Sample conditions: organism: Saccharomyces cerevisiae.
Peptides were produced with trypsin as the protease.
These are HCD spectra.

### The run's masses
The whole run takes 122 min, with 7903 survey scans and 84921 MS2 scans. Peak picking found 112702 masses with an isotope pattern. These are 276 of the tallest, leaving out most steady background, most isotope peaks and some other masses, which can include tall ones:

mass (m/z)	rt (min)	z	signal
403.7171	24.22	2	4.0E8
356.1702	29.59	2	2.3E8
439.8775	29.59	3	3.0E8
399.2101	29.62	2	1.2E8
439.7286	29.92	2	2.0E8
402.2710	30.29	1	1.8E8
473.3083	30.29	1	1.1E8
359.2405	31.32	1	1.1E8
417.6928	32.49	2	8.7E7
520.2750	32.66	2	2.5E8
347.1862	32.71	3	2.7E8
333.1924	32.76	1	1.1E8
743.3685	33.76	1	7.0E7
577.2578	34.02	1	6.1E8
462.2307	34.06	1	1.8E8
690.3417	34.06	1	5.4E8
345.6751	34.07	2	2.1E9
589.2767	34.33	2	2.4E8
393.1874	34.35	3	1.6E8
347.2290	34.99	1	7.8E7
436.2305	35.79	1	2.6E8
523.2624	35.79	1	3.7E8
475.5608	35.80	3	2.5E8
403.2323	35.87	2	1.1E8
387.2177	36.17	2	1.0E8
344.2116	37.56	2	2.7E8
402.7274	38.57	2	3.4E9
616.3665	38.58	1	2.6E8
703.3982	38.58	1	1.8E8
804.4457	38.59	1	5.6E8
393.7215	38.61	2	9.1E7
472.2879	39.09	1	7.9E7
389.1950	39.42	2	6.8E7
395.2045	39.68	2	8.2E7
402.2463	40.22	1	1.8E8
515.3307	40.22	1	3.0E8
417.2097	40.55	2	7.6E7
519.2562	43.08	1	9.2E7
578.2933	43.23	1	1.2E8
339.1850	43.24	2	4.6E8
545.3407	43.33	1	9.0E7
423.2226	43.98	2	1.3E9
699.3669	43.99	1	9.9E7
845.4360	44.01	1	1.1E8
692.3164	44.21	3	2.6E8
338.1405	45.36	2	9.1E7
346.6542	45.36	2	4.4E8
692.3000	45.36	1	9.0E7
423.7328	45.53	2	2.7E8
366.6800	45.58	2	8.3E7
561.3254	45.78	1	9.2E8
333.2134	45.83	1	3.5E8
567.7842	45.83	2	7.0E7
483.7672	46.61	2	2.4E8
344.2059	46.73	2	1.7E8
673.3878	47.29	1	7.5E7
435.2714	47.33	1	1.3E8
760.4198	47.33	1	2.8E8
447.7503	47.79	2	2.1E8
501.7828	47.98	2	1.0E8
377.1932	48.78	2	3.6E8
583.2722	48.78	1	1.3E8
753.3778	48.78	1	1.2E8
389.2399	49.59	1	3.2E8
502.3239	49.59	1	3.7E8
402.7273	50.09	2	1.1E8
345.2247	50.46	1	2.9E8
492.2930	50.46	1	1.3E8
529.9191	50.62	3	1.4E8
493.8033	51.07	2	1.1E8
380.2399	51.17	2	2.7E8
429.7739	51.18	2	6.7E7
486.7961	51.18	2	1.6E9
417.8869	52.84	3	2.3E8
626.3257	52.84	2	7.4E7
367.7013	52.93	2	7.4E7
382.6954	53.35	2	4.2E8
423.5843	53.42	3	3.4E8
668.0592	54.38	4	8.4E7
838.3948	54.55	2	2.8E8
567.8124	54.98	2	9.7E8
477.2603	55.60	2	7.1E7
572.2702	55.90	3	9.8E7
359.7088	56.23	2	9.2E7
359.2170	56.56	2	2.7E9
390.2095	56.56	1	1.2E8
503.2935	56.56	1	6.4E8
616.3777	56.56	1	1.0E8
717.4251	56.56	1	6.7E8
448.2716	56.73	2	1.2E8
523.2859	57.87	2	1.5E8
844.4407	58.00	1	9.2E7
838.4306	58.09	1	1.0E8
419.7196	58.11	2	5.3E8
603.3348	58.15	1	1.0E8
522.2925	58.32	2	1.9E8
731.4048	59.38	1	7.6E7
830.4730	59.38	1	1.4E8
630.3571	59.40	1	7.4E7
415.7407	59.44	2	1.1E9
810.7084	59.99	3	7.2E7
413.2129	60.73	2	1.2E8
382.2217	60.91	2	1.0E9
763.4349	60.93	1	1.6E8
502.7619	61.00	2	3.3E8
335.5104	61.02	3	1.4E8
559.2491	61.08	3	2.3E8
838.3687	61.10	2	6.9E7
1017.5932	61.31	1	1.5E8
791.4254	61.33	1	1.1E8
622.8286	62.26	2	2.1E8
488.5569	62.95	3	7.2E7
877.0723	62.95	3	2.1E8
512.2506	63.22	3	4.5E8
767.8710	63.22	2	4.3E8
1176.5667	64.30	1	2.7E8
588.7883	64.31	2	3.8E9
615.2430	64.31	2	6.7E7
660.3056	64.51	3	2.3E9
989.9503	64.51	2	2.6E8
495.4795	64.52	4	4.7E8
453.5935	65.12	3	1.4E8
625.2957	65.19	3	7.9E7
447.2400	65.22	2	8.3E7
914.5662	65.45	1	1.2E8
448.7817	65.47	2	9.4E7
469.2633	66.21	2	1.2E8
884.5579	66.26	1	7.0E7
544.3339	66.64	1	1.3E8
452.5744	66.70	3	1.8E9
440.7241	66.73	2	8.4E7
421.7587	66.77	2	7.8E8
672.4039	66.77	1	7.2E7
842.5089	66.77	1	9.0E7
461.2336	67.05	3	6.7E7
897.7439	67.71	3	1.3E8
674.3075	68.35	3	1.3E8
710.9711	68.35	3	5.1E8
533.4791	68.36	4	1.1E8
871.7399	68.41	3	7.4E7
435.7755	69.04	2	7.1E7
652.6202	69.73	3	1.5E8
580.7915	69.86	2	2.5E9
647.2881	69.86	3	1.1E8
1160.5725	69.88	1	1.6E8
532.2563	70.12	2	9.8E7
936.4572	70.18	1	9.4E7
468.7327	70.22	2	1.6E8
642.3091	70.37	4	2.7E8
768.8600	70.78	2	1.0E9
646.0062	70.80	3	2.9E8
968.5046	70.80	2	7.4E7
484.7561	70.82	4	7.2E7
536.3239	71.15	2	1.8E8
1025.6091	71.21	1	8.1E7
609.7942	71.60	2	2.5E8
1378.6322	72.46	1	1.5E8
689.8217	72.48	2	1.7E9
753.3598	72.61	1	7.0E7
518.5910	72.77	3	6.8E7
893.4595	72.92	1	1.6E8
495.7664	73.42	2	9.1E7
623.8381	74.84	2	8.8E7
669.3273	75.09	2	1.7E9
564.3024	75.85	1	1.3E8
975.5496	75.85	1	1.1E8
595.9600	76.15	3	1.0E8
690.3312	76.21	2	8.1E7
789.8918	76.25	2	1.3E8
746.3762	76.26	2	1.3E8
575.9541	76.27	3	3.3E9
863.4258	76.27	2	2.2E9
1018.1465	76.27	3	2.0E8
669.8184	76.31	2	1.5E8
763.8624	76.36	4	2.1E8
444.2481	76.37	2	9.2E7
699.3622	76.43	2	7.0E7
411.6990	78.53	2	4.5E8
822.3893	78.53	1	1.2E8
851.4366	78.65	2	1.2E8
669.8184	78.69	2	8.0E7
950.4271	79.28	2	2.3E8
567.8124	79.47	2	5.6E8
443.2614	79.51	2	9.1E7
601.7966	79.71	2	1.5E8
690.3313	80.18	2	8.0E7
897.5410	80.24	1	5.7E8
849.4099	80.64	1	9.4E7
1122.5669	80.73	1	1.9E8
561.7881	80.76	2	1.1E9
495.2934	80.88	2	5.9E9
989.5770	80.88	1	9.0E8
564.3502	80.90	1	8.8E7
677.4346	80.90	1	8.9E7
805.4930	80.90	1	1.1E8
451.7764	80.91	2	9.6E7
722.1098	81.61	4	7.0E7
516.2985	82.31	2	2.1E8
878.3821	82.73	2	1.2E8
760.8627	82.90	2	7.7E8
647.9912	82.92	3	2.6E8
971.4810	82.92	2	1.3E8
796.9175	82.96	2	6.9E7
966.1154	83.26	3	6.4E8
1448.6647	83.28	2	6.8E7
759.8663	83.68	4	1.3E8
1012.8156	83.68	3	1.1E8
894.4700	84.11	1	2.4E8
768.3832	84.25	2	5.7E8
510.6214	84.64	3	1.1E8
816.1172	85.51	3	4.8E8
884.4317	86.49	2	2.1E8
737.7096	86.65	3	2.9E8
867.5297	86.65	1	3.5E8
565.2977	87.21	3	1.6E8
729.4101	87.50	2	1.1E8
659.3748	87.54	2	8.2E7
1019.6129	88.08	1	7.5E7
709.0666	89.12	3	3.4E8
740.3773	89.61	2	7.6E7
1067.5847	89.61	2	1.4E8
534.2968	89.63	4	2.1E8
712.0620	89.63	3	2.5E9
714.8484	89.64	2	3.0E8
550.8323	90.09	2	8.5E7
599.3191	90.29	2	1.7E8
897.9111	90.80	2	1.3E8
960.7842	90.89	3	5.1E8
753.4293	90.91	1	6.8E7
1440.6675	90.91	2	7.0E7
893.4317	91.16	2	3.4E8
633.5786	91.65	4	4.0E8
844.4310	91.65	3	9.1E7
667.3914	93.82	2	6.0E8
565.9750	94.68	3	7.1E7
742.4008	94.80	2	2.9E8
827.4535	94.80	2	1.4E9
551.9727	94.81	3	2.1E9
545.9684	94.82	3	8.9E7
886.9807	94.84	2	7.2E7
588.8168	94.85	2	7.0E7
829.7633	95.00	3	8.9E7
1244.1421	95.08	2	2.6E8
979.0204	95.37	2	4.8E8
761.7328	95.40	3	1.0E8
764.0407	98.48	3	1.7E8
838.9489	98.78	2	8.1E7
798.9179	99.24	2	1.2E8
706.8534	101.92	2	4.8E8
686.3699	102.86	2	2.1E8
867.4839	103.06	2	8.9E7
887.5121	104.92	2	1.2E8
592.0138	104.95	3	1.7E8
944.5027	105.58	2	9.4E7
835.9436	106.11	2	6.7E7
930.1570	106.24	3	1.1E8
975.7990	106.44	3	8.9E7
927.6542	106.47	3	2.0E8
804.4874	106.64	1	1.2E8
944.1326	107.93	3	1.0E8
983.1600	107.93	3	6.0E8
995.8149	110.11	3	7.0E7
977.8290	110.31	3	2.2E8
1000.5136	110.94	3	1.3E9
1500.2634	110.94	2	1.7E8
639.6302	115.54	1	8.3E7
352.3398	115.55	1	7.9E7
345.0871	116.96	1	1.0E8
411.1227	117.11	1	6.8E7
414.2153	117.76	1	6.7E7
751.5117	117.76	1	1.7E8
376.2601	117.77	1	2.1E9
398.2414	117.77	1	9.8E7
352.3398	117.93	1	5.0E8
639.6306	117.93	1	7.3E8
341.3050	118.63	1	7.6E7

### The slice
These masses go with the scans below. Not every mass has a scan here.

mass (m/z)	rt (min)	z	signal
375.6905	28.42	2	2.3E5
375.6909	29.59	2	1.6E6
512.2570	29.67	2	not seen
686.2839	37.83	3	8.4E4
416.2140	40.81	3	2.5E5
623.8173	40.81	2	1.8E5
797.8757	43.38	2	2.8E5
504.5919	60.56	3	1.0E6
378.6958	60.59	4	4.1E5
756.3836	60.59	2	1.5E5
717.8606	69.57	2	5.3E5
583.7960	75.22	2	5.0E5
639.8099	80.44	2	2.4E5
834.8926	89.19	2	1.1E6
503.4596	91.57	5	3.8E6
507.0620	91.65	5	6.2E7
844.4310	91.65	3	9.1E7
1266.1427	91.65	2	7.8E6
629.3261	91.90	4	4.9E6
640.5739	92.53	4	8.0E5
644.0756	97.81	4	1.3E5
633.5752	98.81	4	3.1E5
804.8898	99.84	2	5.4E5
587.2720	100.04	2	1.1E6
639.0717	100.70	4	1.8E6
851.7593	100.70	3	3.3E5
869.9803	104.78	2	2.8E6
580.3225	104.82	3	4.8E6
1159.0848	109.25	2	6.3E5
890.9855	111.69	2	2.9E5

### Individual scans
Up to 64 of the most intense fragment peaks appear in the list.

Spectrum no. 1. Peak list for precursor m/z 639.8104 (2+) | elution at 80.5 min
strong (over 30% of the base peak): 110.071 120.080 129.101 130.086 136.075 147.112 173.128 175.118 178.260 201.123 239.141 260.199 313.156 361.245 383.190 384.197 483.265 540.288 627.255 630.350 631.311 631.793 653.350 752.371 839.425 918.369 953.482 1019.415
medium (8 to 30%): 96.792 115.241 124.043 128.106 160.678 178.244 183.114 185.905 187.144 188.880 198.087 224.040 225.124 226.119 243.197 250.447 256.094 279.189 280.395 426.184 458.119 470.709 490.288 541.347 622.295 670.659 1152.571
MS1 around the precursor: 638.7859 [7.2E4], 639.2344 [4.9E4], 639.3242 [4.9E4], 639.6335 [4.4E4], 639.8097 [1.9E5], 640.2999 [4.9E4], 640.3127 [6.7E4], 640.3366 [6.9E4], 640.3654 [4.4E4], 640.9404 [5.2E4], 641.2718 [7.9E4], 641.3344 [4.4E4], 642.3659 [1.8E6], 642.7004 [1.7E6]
Candidate: QS[Dehydrated]GANWYETIK - 0.75
Peak labels:
147.11 y1
260.20 y2
361.25 y3
490.29 y4
653.35 y5
839.43 y6
953.48 y7
198.09 b2
918.37 b8
1019.42 b9
129.10 y1-H2O
130.09 y1-NH3
136.08 imm. Y

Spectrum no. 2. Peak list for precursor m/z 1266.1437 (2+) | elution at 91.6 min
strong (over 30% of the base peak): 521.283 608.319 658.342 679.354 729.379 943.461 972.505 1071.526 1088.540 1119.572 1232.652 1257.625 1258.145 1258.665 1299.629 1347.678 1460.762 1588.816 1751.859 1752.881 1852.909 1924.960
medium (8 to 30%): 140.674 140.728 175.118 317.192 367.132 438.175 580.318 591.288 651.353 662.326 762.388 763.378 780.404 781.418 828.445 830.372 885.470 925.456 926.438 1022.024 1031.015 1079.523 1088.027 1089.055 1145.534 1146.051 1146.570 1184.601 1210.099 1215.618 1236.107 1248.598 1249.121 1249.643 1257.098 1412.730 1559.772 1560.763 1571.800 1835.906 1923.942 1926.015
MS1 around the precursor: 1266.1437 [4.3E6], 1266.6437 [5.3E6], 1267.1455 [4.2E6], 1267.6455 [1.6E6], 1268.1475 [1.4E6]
Candidate: LKDNHATYQLDLFSGVAHGFAAR - 0.99
Peak labels:
175.12 y1
317.19 y3
521.28 y5
658.34 y6
729.38 y7
828.45 y8
885.47 y9
972.51 y10
1119.57 y11
1232.65 y12
1347.68 y13
1460.76 y14
1588.82 y15
1751.86 y16
1852.91 y17
1923.94 y18
1031.02 y19++
1088.03 y20++
1145.53 y21++
608.32 b5
679.35 b6
780.40 b7
943.46 b8
1071.53 b9
1184.60 b10
1299.63 b11
1412.73 b12
1559.77 b13
1215.62 y12-NH3
1571.80 y15-NH3
1835.91 y17-NH3
1022.02 y19-H2O++
1079.52 y20-NH3++
591.29 b5-NH3
662.33 b6-NH3
762.39 b7-H2O
763.38 b7-NH3
925.46 b8-H2O
926.44 b8-NH3
580.32 a5
651.35 a6
1257.63 parent-NH3++
367.13 internal DNH
438.18 internal DNHA
1560.76 b13 iso1
1924.96 y18 iso1

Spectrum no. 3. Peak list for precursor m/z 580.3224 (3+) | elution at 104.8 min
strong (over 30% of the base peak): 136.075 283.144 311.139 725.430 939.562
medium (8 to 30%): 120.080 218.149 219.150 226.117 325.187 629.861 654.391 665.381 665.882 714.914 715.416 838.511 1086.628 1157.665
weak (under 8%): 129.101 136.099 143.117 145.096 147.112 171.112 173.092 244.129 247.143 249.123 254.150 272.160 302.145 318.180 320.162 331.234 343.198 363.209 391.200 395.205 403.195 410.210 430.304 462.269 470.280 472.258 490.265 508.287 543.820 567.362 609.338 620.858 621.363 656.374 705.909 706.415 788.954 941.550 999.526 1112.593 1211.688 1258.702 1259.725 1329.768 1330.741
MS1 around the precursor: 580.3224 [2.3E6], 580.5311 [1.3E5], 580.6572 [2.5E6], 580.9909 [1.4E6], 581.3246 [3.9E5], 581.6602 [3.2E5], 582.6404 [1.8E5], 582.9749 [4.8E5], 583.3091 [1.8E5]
Candidate: YFVATAFTLASHVIAK - 0.99
Peak labels:
147.11 y1
218.15 y2
331.23 y3
430.30 y4
567.36 y5
654.39 y6
725.43 y7
838.51 y8
939.56 y9
470.28 y9++
1086.63 y10
543.82 y10++
1157.67 y11
1258.70 y12
629.86 y12++
1329.77 y13
665.38 y13++
714.91 y14++
311.14 b2
410.21 b3
129.10 y1-H2O
620.86 y12-H2O++
656.37 y13-H2O++
705.91 y14-H2O++
283.14 a2
143.12 internal VA-CO
145.10 internal AT-CO
171.11 internal VA
173.09 internal AT
219.15 internal FV-CO
226.12 internal ATA-H2O
244.13 internal ATA
247.14 internal FV
249.12 internal FT
254.15 internal VAT-H2O
272.16 internal VAT
318.18 internal FVA
320.16 internal TAF
343.20 internal VATA
391.20 internal ATAF
395.21 internal ASHV
120.08 imm. F
136.08 imm. Y
621.36 y12-H2O++ iso1
665.88 y13++ iso1
706.42 y14-H2O++ iso1
715.42 y14++ iso1

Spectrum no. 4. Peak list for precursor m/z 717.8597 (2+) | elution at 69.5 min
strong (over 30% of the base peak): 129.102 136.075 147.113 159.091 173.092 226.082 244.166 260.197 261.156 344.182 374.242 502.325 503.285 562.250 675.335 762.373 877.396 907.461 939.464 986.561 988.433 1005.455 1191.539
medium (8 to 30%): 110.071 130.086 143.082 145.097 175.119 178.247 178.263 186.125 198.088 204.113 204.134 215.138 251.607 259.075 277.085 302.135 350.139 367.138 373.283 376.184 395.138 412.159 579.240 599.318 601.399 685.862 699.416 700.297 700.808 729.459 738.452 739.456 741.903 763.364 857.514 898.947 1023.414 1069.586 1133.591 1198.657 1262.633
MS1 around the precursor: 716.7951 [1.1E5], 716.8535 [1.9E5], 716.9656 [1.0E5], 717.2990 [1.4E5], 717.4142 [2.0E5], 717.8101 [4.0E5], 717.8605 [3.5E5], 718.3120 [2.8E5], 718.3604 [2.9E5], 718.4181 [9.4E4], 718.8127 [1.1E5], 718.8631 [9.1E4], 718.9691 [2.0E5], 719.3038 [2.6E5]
Candidate: TAEM[Oxidation]EQQVEILK - 0.99
Peak labels:
147.11 y1
260.20 y2
373.28 y3
502.33 y4
601.40 y5
729.46 y6
857.51 y7
986.56 y8
1133.59 y9
1262.63 y10
173.09 b2
302.14 b3
129.10 y1-H2O
130.09 y1-NH3
1069.59 y9-CH4SO
145.10 a2
685.86 parent-CH4SO++

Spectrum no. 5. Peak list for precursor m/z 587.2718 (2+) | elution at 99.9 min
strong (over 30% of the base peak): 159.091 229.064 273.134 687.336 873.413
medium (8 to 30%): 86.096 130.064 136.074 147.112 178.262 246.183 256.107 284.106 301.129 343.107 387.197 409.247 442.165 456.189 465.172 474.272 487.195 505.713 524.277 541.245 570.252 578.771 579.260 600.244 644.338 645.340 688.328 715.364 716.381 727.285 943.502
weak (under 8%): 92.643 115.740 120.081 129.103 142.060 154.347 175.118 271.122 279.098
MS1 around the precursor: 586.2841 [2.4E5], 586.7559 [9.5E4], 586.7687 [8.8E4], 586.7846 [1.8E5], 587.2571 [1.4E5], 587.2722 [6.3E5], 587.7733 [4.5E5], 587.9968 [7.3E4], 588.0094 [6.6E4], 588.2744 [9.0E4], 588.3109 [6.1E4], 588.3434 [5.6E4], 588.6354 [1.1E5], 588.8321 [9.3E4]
Candidate: NWWYDYVK - 0.99
Peak labels:
147.11 y1
246.18 y2
409.25 y3
524.28 y4
687.34 y5
873.41 y6
301.13 b2
129.10 y1-H2O
284.11 b2-NH3
273.13 a2
279.10 internal YD
442.17 internal YDY
136.07 imm. Y
159.09 imm. W

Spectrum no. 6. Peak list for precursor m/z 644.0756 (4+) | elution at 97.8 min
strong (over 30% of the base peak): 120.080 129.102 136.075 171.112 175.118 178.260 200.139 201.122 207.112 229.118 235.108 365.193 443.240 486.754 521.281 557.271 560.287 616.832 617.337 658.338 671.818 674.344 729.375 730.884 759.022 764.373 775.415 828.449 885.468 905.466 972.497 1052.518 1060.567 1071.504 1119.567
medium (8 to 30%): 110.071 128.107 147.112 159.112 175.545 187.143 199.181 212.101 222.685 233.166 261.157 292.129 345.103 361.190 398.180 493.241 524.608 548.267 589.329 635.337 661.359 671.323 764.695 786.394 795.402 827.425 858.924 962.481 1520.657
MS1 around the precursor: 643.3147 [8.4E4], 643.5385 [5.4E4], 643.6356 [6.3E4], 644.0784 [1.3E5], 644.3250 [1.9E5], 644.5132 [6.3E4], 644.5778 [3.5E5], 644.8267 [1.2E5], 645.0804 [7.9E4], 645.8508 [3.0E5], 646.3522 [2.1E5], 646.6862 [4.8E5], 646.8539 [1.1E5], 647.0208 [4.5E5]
Relative to scan 2, the neutral mass is about 42.00 Da heavier. The peaks in common include scan 2's y1, y5, y6, y7, y8, y9, y10 and y11.
Candidate: [Acetyl]-LKDNHATYQLDLFSGVAHGFAAR - 0.55
Peak labels:
175.12 y1
521.28 y5
658.34 y6
729.38 y7
365.19 y7++
828.45 y8
885.47 y9
443.24 y9++
972.50 y10
486.75 y10++
1119.57 y11
560.29 y11++
616.83 y12++
674.34 y13++
730.88 y14++
962.48 y18++
361.19 b6++
493.24 b8++
557.27 b9++
671.32 b11++
786.39 y15-NH3++
548.27 b9-H2O++
128.11 a1
171.11 internal VA
201.12 internal LD-CO
207.11 internal FS-CO
229.12 internal LD
233.17 internal LF-CO
235.11 internal FS
261.16 internal LF
292.13 internal YQ
110.07 imm. H
120.08 imm. F
136.08 imm. Y
617.34 y12++ iso1

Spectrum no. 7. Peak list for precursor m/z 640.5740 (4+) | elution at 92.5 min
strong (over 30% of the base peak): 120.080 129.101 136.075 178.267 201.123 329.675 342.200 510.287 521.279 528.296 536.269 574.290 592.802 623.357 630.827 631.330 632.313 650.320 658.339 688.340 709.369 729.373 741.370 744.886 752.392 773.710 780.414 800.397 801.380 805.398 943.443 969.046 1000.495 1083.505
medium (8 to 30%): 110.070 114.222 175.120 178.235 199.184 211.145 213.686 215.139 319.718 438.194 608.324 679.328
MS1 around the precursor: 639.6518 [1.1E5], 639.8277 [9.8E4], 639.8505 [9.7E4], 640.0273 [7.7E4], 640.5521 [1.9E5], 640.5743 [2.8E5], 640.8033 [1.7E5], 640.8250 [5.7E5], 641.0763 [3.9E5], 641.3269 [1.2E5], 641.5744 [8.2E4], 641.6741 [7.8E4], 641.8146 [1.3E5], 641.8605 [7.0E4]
Against scan 2, this peptide measures about 27.99 Da heavier. Shared peaks include that scan's b5, b7, y1, y5, y6 and y7. Moved by the same mass: that scan's y10 to 1000.50.
Candidate: LKDNHATYQLDLFS[Formyl]GVAHGFAAR - 0.85
Peak labels:
175.12 y1
521.28 y5
658.34 y6
329.68 y6++
729.37 y7
1000.50 y10
574.29 y11++
630.83 y12++
688.34 y13++
744.89 y14++
608.32 b5
780.41 b7
536.27 b9++
592.80 b10++
650.32 b11++
679.33 y13-H2O++
800.40 y15-NH3++
342.20 internal LDL
110.07 imm. H
120.08 imm. F
136.08 imm. Y

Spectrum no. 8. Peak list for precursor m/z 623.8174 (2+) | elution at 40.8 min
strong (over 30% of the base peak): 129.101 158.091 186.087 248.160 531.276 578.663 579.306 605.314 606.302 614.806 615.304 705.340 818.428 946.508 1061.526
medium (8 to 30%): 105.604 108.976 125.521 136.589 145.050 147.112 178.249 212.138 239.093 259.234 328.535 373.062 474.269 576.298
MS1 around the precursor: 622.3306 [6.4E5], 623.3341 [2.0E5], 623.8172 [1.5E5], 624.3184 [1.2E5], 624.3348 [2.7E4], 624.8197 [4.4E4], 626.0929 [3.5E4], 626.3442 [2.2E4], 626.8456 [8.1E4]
Candidate: NADKLEAEQTK - 0.99
Peak labels:
147.11 y1
248.16 y2
576.30 y5
705.34 y6
818.43 y7
531.28 y9++
186.09 b2
129.10 y1-H2O
158.09 a2
614.81 parent-H2O++
615.30 parent-NH3++

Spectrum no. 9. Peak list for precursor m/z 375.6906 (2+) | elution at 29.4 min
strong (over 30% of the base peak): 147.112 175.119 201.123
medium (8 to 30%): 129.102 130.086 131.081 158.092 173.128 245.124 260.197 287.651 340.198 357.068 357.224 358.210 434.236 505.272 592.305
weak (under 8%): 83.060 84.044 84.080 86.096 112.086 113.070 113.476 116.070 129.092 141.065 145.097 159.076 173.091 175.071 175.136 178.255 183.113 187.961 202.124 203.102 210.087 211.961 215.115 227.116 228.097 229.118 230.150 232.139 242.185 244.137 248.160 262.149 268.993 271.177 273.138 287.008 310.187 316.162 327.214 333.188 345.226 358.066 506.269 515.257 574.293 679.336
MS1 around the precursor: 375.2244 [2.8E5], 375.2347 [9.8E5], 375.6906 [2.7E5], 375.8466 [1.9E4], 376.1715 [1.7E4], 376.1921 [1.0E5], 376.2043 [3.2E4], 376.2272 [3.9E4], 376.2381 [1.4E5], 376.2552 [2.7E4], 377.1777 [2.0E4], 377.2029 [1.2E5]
Candidate: ASSATTGR - 0.99
Peak labels:
175.12 y1
232.14 y2
333.19 y3
434.24 y4
505.27 y5
592.31 y6
679.34 y7
159.08 b2
158.09 y1-NH3
215.12 y2-NH3
316.16 y3-NH3
244.14 y5-H2O++
574.29 y6-H2O
287.65 y6-H2O++
141.07 b2-H2O
228.10 b3-H2O
131.08 a2
112.09 imm. R-NH3

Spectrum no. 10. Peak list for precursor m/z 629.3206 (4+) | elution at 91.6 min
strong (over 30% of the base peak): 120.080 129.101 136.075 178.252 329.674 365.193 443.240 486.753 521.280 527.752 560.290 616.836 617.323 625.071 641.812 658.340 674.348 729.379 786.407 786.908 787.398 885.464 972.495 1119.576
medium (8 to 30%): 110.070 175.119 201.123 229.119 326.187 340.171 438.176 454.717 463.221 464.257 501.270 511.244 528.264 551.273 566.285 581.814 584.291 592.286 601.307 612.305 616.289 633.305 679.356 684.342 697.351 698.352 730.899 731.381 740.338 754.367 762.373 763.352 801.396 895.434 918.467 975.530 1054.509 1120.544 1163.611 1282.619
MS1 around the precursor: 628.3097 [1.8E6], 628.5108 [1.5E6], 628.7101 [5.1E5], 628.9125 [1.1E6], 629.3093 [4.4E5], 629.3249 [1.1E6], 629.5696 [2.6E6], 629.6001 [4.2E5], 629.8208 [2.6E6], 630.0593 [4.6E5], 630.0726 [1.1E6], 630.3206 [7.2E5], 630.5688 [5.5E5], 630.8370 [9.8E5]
Relative to scan 2, this peptide measures about 17.02 Da lighter. The peaks in common include that scan's b6, y1, y5, y6, y7, y9, y10 and y11. Moved by the same mass: scan 2's b9 to 1054.51, b11 to 1282.62.
Candidate: LKDNHATYQ[Ammonia-loss]LDLFSGVAHGFAAR - 0.75
Peak labels:
175.12 y1
464.26 y4
521.28 y5
658.34 y6
329.67 y6++
729.38 y7
365.19 y7++
885.46 y9
443.24 y9++
972.50 y10
486.75 y10++
1119.58 y11
560.29 y11++
616.84 y12++
674.35 y13++
730.90 y14++
786.41 y15++
918.47 y17++
679.36 b6
1054.51 b9
527.75 b9++
584.29 b10++
1282.62 b11
641.81 b11++
698.35 b12++
684.34 b19+++
551.27 y11-H2O++
463.22 b8-H2O++
633.31 b11-NH3++
625.07 parent-NH3++++
201.12 internal LD-CO
229.12 internal LD
438.18 internal DNHA
110.07 imm. H
120.08 imm. F
136.08 imm. Y
786.91 y15++ iso1

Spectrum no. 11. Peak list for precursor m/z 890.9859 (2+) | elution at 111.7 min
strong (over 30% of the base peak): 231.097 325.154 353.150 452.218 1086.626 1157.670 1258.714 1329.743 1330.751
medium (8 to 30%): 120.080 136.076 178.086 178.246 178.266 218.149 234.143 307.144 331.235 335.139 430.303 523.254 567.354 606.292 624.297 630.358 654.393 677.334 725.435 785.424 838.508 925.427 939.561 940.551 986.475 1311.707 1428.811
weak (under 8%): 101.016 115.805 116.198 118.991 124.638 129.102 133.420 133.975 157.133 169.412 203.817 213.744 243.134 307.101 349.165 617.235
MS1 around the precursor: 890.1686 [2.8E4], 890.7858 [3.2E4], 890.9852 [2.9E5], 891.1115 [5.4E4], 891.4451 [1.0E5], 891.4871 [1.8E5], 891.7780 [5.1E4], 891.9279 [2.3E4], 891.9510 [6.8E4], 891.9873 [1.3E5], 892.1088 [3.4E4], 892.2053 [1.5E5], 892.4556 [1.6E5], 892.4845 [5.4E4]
Relative to scan 3, this peptide measures about 42.01 Da heavier. Recurring here: scan 3's y6, y7, y8, y9, y10, y11, y12 and y13. Moved by the same mass: scan 3's b2 to 353.15, b3 to 452.22.
Candidate: [Acetyl]-YFVATAFTLASHVIAK - 0.85
Peak labels:
218.15 y2
331.24 y3
430.30 y4
567.35 y5
654.39 y6
725.44 y7
838.51 y8
939.56 y9
1086.63 y10
1157.67 y11
1258.71 y12
1329.74 y13
1428.81 y14
353.15 b2
452.22 b3
523.25 b4
624.30 b5
129.10 y1-H2O
335.14 b2-H2O
606.29 b5-H2O
677.33 b6-H2O
178.09 a1
325.15 a2
120.08 imm. F
136.08 imm. Y
1330.75 y13 iso1

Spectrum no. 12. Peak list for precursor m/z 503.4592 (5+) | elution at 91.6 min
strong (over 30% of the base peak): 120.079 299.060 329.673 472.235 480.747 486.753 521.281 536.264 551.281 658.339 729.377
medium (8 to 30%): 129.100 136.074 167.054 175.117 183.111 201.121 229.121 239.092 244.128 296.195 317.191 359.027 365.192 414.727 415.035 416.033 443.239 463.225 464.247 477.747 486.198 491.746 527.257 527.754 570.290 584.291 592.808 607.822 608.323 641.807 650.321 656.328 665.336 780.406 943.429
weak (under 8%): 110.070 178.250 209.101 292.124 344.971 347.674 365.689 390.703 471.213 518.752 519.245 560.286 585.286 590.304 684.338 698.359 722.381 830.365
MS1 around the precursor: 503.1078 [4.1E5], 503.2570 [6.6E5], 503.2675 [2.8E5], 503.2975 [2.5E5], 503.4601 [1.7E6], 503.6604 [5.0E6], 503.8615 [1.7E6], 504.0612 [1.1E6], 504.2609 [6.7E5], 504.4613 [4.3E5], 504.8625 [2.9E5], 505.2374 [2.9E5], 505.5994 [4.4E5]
Candidate: no reliable match

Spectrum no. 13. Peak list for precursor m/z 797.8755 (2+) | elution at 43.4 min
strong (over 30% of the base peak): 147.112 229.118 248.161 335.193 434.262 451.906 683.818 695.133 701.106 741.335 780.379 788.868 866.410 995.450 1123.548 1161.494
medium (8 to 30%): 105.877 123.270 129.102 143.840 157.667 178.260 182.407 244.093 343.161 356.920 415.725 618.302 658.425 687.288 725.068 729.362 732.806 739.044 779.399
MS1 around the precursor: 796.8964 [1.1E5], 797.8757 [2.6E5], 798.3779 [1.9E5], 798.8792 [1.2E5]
Candidate: IDNEKEDTSEVSTK - 0.99
Peak labels:
147.11 y1
248.16 y2
335.19 y3
434.26 y4
866.41 y8
995.45 y9
1123.55 y10
683.82 y12++
741.34 y13++
229.12 b2
343.16 b3
1161.49 b10
129.10 y1-H2O
788.87 parent-H2O++
244.09 internal NE

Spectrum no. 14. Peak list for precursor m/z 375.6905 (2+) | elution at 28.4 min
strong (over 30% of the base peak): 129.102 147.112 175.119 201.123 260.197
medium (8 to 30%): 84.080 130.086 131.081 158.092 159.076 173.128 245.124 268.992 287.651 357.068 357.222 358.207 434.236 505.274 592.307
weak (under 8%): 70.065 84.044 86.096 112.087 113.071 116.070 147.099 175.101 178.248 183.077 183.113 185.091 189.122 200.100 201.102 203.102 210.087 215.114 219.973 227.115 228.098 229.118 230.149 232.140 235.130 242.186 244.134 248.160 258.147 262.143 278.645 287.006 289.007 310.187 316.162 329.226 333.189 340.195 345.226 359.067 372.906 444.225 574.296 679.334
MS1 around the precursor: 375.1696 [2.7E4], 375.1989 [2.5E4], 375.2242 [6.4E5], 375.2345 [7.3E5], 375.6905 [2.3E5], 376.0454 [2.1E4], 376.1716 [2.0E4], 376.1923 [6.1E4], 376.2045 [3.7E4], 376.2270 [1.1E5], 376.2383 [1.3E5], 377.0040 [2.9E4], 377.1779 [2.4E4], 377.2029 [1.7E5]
The same precursor as scan 9. Shared peaks include that scan's b2, y1, y2, y3, y4, y5, y6 and y7.
Candidate: ASSATTGR - 0.99
Peak labels:
175.12 y1
232.14 y2
333.19 y3
434.24 y4
505.27 y5
592.31 y6
679.33 y7
159.08 b2
158.09 y1-NH3
215.11 y2-NH3
316.16 y3-NH3
244.13 y5-H2O++
574.30 y6-H2O
287.65 y6-H2O++
228.10 b3-H2O
131.08 a2
112.09 imm. R-NH3

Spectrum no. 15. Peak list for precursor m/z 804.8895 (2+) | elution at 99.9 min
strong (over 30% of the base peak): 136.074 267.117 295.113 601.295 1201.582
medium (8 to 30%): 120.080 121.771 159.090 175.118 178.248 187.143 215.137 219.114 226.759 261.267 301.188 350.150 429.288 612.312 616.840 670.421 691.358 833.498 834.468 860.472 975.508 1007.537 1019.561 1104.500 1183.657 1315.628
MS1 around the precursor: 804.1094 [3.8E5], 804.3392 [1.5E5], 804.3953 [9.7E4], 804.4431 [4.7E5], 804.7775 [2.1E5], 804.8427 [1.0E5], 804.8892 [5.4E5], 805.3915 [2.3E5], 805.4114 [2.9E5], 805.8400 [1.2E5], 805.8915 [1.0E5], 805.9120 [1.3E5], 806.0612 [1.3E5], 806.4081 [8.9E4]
Candidate: YMLPEDDSAIIWR - 0.85
Peak labels:
175.12 y1
860.47 y7
975.51 y8
1201.58 y10
601.30 y10++
295.11 b2
267.12 a2
136.07 imm. Y
159.09 imm. W

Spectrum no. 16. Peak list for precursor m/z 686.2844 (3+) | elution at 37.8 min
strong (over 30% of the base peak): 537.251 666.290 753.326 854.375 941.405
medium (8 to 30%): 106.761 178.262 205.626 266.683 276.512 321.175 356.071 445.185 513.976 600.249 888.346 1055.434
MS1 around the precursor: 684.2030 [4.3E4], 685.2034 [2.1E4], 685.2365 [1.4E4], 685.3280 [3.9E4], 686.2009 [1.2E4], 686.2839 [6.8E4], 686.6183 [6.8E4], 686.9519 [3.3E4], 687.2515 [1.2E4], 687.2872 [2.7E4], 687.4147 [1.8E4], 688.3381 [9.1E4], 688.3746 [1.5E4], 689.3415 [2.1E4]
Candidate: DSM[Oxidation]HISNSNNSTSEDTSSK - 0.99
Peak labels:
321.18 y3
537.25 y5
666.29 y6
753.33 y7
854.38 y8
941.41 y9
1055.43 y10
600.25 b5
888.35 b8

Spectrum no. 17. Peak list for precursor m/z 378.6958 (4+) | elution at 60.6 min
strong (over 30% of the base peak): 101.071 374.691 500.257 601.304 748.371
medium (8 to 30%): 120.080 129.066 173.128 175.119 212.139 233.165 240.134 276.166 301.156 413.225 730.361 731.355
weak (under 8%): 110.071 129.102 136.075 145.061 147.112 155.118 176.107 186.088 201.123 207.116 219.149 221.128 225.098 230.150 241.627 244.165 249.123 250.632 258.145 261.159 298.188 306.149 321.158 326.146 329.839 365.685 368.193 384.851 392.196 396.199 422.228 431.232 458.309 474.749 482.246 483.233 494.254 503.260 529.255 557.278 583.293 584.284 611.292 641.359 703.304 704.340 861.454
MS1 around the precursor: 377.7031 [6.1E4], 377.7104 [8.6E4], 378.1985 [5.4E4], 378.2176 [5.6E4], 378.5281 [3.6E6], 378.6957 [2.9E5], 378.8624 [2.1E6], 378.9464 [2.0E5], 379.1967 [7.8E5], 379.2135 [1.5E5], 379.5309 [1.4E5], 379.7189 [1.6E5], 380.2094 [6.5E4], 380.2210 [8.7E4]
Candidate: LFVHNVVC[+71.0371]HAC[+71.0371]K - 0.90
Peak labels:
147.11 y1
321.16 y2
392.20 y3
529.26 y4
703.30 y5
384.85 y9+++
261.16 b2
129.10 y1-H2O
233.17 a2
110.07 imm. H
120.08 imm. F

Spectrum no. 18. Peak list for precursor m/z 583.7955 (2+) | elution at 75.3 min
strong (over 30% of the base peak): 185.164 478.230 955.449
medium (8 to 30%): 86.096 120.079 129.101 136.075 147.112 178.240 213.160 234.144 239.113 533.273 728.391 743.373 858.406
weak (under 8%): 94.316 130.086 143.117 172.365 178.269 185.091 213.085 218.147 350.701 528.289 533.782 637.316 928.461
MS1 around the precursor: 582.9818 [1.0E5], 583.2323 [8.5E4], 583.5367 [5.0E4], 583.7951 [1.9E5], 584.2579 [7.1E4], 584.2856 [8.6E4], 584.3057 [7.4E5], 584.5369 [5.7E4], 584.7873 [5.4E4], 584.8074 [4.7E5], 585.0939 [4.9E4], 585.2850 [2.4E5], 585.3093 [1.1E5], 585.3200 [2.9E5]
Candidate: THDTALFFSK - 0.99
Peak labels:
147.11 y1
234.14 y2
528.29 y4
928.46 y8
533.27 y9++
239.11 b2
129.10 y1-H2O
130.09 y1-NH3
86.10 imm. L/I
120.08 imm. F

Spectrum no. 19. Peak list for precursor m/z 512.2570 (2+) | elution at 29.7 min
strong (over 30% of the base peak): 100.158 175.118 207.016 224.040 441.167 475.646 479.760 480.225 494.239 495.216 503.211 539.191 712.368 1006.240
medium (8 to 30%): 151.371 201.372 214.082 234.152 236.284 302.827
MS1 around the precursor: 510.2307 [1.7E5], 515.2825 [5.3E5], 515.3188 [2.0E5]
Candidate: unidentified

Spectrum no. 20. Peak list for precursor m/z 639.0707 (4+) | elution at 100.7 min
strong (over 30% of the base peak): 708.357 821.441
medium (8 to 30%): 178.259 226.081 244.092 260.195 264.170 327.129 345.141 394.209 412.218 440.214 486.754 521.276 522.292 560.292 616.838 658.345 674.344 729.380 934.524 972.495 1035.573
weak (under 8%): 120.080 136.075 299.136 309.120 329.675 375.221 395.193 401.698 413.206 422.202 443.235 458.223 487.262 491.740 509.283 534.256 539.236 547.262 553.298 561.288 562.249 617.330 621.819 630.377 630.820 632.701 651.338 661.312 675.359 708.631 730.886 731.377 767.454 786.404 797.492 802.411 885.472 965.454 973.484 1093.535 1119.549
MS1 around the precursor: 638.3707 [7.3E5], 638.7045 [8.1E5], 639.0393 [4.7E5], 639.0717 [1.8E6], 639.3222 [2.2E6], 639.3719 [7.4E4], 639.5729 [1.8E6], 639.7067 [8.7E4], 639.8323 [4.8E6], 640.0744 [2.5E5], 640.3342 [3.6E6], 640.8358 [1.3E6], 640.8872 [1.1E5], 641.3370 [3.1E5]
Compared with scan 2, the neutral mass is about 21.98 Da heavier. Shared peaks include scan 2's y5, y6, y7, y9, y10 and y11. Moved by the same mass: that scan's b8 to 965.45.
Candidate: LKDNHATYQLDLFSGVAHGFAAR with a sodium ion in place of a proton (+21.982 Da); the site is not settled - 0.90
Peak labels:
521.28 y5
658.35 y6
329.68 y6++
729.38 y7
885.47 y9
443.24 y9++
972.50 y10
486.75 y10++
1119.55 y11
560.29 y11++
616.84 y12++
674.34 y13++
730.89 y14++
401.70 b7++
965.45 b8
547.26 b9++
661.31 b11++
786.40 y15-NH3++
120.08 imm. F
136.08 imm. Y

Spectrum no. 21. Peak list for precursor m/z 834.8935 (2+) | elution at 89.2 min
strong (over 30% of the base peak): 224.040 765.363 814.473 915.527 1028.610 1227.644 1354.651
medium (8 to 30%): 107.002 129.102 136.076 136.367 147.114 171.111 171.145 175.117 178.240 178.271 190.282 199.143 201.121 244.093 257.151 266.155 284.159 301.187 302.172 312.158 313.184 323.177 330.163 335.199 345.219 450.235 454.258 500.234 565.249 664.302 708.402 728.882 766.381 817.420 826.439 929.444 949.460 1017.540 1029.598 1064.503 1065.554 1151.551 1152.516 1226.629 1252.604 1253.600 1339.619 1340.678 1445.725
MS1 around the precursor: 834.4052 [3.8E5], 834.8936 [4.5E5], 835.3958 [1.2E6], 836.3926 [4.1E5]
Candidate: [Acetyl]-SSLSTSDLASLDDTSK - 0.99
Peak labels:
147.11 y1
335.20 y3
565.25 y5
765.36 y7
1064.50 y10
1151.55 y11
1252.60 y12
1339.62 y13
330.16 b3
129.10 y1-H2O
312.16 b3-H2O
500.23 b5-H2O
302.17 a3
1253.60 y12 iso1

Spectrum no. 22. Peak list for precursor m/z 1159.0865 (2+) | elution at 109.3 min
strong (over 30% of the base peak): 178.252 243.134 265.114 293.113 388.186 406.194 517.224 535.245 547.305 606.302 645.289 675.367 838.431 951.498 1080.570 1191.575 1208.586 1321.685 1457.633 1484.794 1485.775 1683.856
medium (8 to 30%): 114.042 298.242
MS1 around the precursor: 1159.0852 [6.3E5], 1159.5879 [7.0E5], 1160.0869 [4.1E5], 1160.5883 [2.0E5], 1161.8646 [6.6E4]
Candidate: EYLEVAQYLQEIYQTDAIK - 0.99
Peak labels:
547.31 y5
675.37 y6
838.43 y7
951.50 y8
1080.57 y9
1321.69 y11
1683.86 y14
293.11 b2
406.19 b3
535.25 b4
1191.58 y10-NH3
388.19 b3-H2O
517.22 b4-H2O
265.11 a2
243.13 internal LE

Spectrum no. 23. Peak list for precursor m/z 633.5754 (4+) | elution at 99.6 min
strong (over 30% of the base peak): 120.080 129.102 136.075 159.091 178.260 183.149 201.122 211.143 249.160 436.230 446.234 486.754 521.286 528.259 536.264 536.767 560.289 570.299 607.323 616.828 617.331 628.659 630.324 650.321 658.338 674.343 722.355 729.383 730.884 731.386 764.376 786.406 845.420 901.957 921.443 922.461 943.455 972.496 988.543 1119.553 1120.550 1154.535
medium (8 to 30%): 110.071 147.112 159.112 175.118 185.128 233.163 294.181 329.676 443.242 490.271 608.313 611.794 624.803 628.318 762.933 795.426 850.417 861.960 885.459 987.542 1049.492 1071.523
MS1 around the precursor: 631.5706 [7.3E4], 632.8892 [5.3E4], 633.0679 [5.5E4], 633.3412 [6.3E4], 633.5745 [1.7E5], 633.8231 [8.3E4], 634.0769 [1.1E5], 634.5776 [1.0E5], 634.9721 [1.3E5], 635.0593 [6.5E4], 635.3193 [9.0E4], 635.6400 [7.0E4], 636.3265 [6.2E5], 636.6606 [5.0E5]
Same neutral mass as scan 2, in a different charge state, but 8 min later. Shared peaks include that scan's b9, y1, y5, y6, y7, y9, y10 and y11.
Candidate: LKDNHATYQLDLFSGVAHGFAAR - 0.99
Peak labels:
175.12 y1
521.29 y5
658.34 y6
329.68 y6++
729.38 y7
885.46 y9
443.24 y9++
972.50 y10
486.75 y10++
1119.55 y11
560.29 y11++
616.83 y12++
674.34 y13++
730.88 y14++
608.31 b5
943.46 b8
1071.52 b9
536.26 b9++
650.32 b11++
901.96 b16++
786.41 b22+++
110.07 imm. H
120.08 imm. F
136.08 imm. Y
536.77 b9++ iso1
617.33 y12++ iso1
731.39 y14++ iso1

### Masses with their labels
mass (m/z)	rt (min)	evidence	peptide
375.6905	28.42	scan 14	ASSATTGR
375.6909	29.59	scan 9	ASSATTGR
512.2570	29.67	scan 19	no label
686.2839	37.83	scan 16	DSM[Oxidation]HISNSNNSTSEDTSSK
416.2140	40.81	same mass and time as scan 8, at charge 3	NADKLEAEQTK
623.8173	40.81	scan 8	NADKLEAEQTK
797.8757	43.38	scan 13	IDNEKEDTSEVSTK
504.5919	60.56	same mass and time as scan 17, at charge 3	LFVHNVVC[+71.0371]HAC[+71.0371]K
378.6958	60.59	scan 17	LFVHNVVC[+71.0371]HAC[+71.0371]K
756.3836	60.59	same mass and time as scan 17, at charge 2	LFVHNVVC[+71.0371]HAC[+71.0371]K
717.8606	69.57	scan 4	TAEM[Oxidation]EQQVEILK
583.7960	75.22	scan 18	THDTALFFSK
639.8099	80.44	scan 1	QS[Dehydrated]GANWYETIK (uncertain)
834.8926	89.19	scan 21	[Acetyl]-SSLSTSDLASLDDTSK
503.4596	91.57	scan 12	no label
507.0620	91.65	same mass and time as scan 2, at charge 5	LKDNHATYQLDLFSGVAHGFAAR
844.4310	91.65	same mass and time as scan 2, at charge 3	LKDNHATYQLDLFSGVAHGFAAR
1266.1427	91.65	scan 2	LKDNHATYQLDLFSGVAHGFAAR
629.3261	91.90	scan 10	LKDNHATYQ[Ammonia-loss]LDLFSGVAHGFAAR (uncertain)
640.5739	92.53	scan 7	LKDNHATYQLDLFS[Formyl]GVAHGFAAR
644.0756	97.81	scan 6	[Acetyl]-LKDNHATYQLDLFSGVAHGFAAR (uncertain)
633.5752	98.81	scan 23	LKDNHATYQLDLFSGVAHGFAAR
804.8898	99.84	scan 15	YMLPEDDSAIIWR
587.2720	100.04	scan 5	NWWYDYVK
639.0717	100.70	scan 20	LKDNHATYQLDLFSGVAHGFAAR with a sodium ion in place of a proton (+21.982 Da); the site is not settled
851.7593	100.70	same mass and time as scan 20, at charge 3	LKDNHATYQLDLFSGVAHGFAAR with a sodium ion in place of a proton (+21.982 Da) (unlocalised)
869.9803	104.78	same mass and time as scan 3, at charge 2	YFVATAFTLASHVIAK
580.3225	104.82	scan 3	YFVATAFTLASHVIAK
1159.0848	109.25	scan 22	EYLEVAQYLQEIYQTDAIK
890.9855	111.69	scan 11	[Acetyl]-YFVATAFTLASHVIAK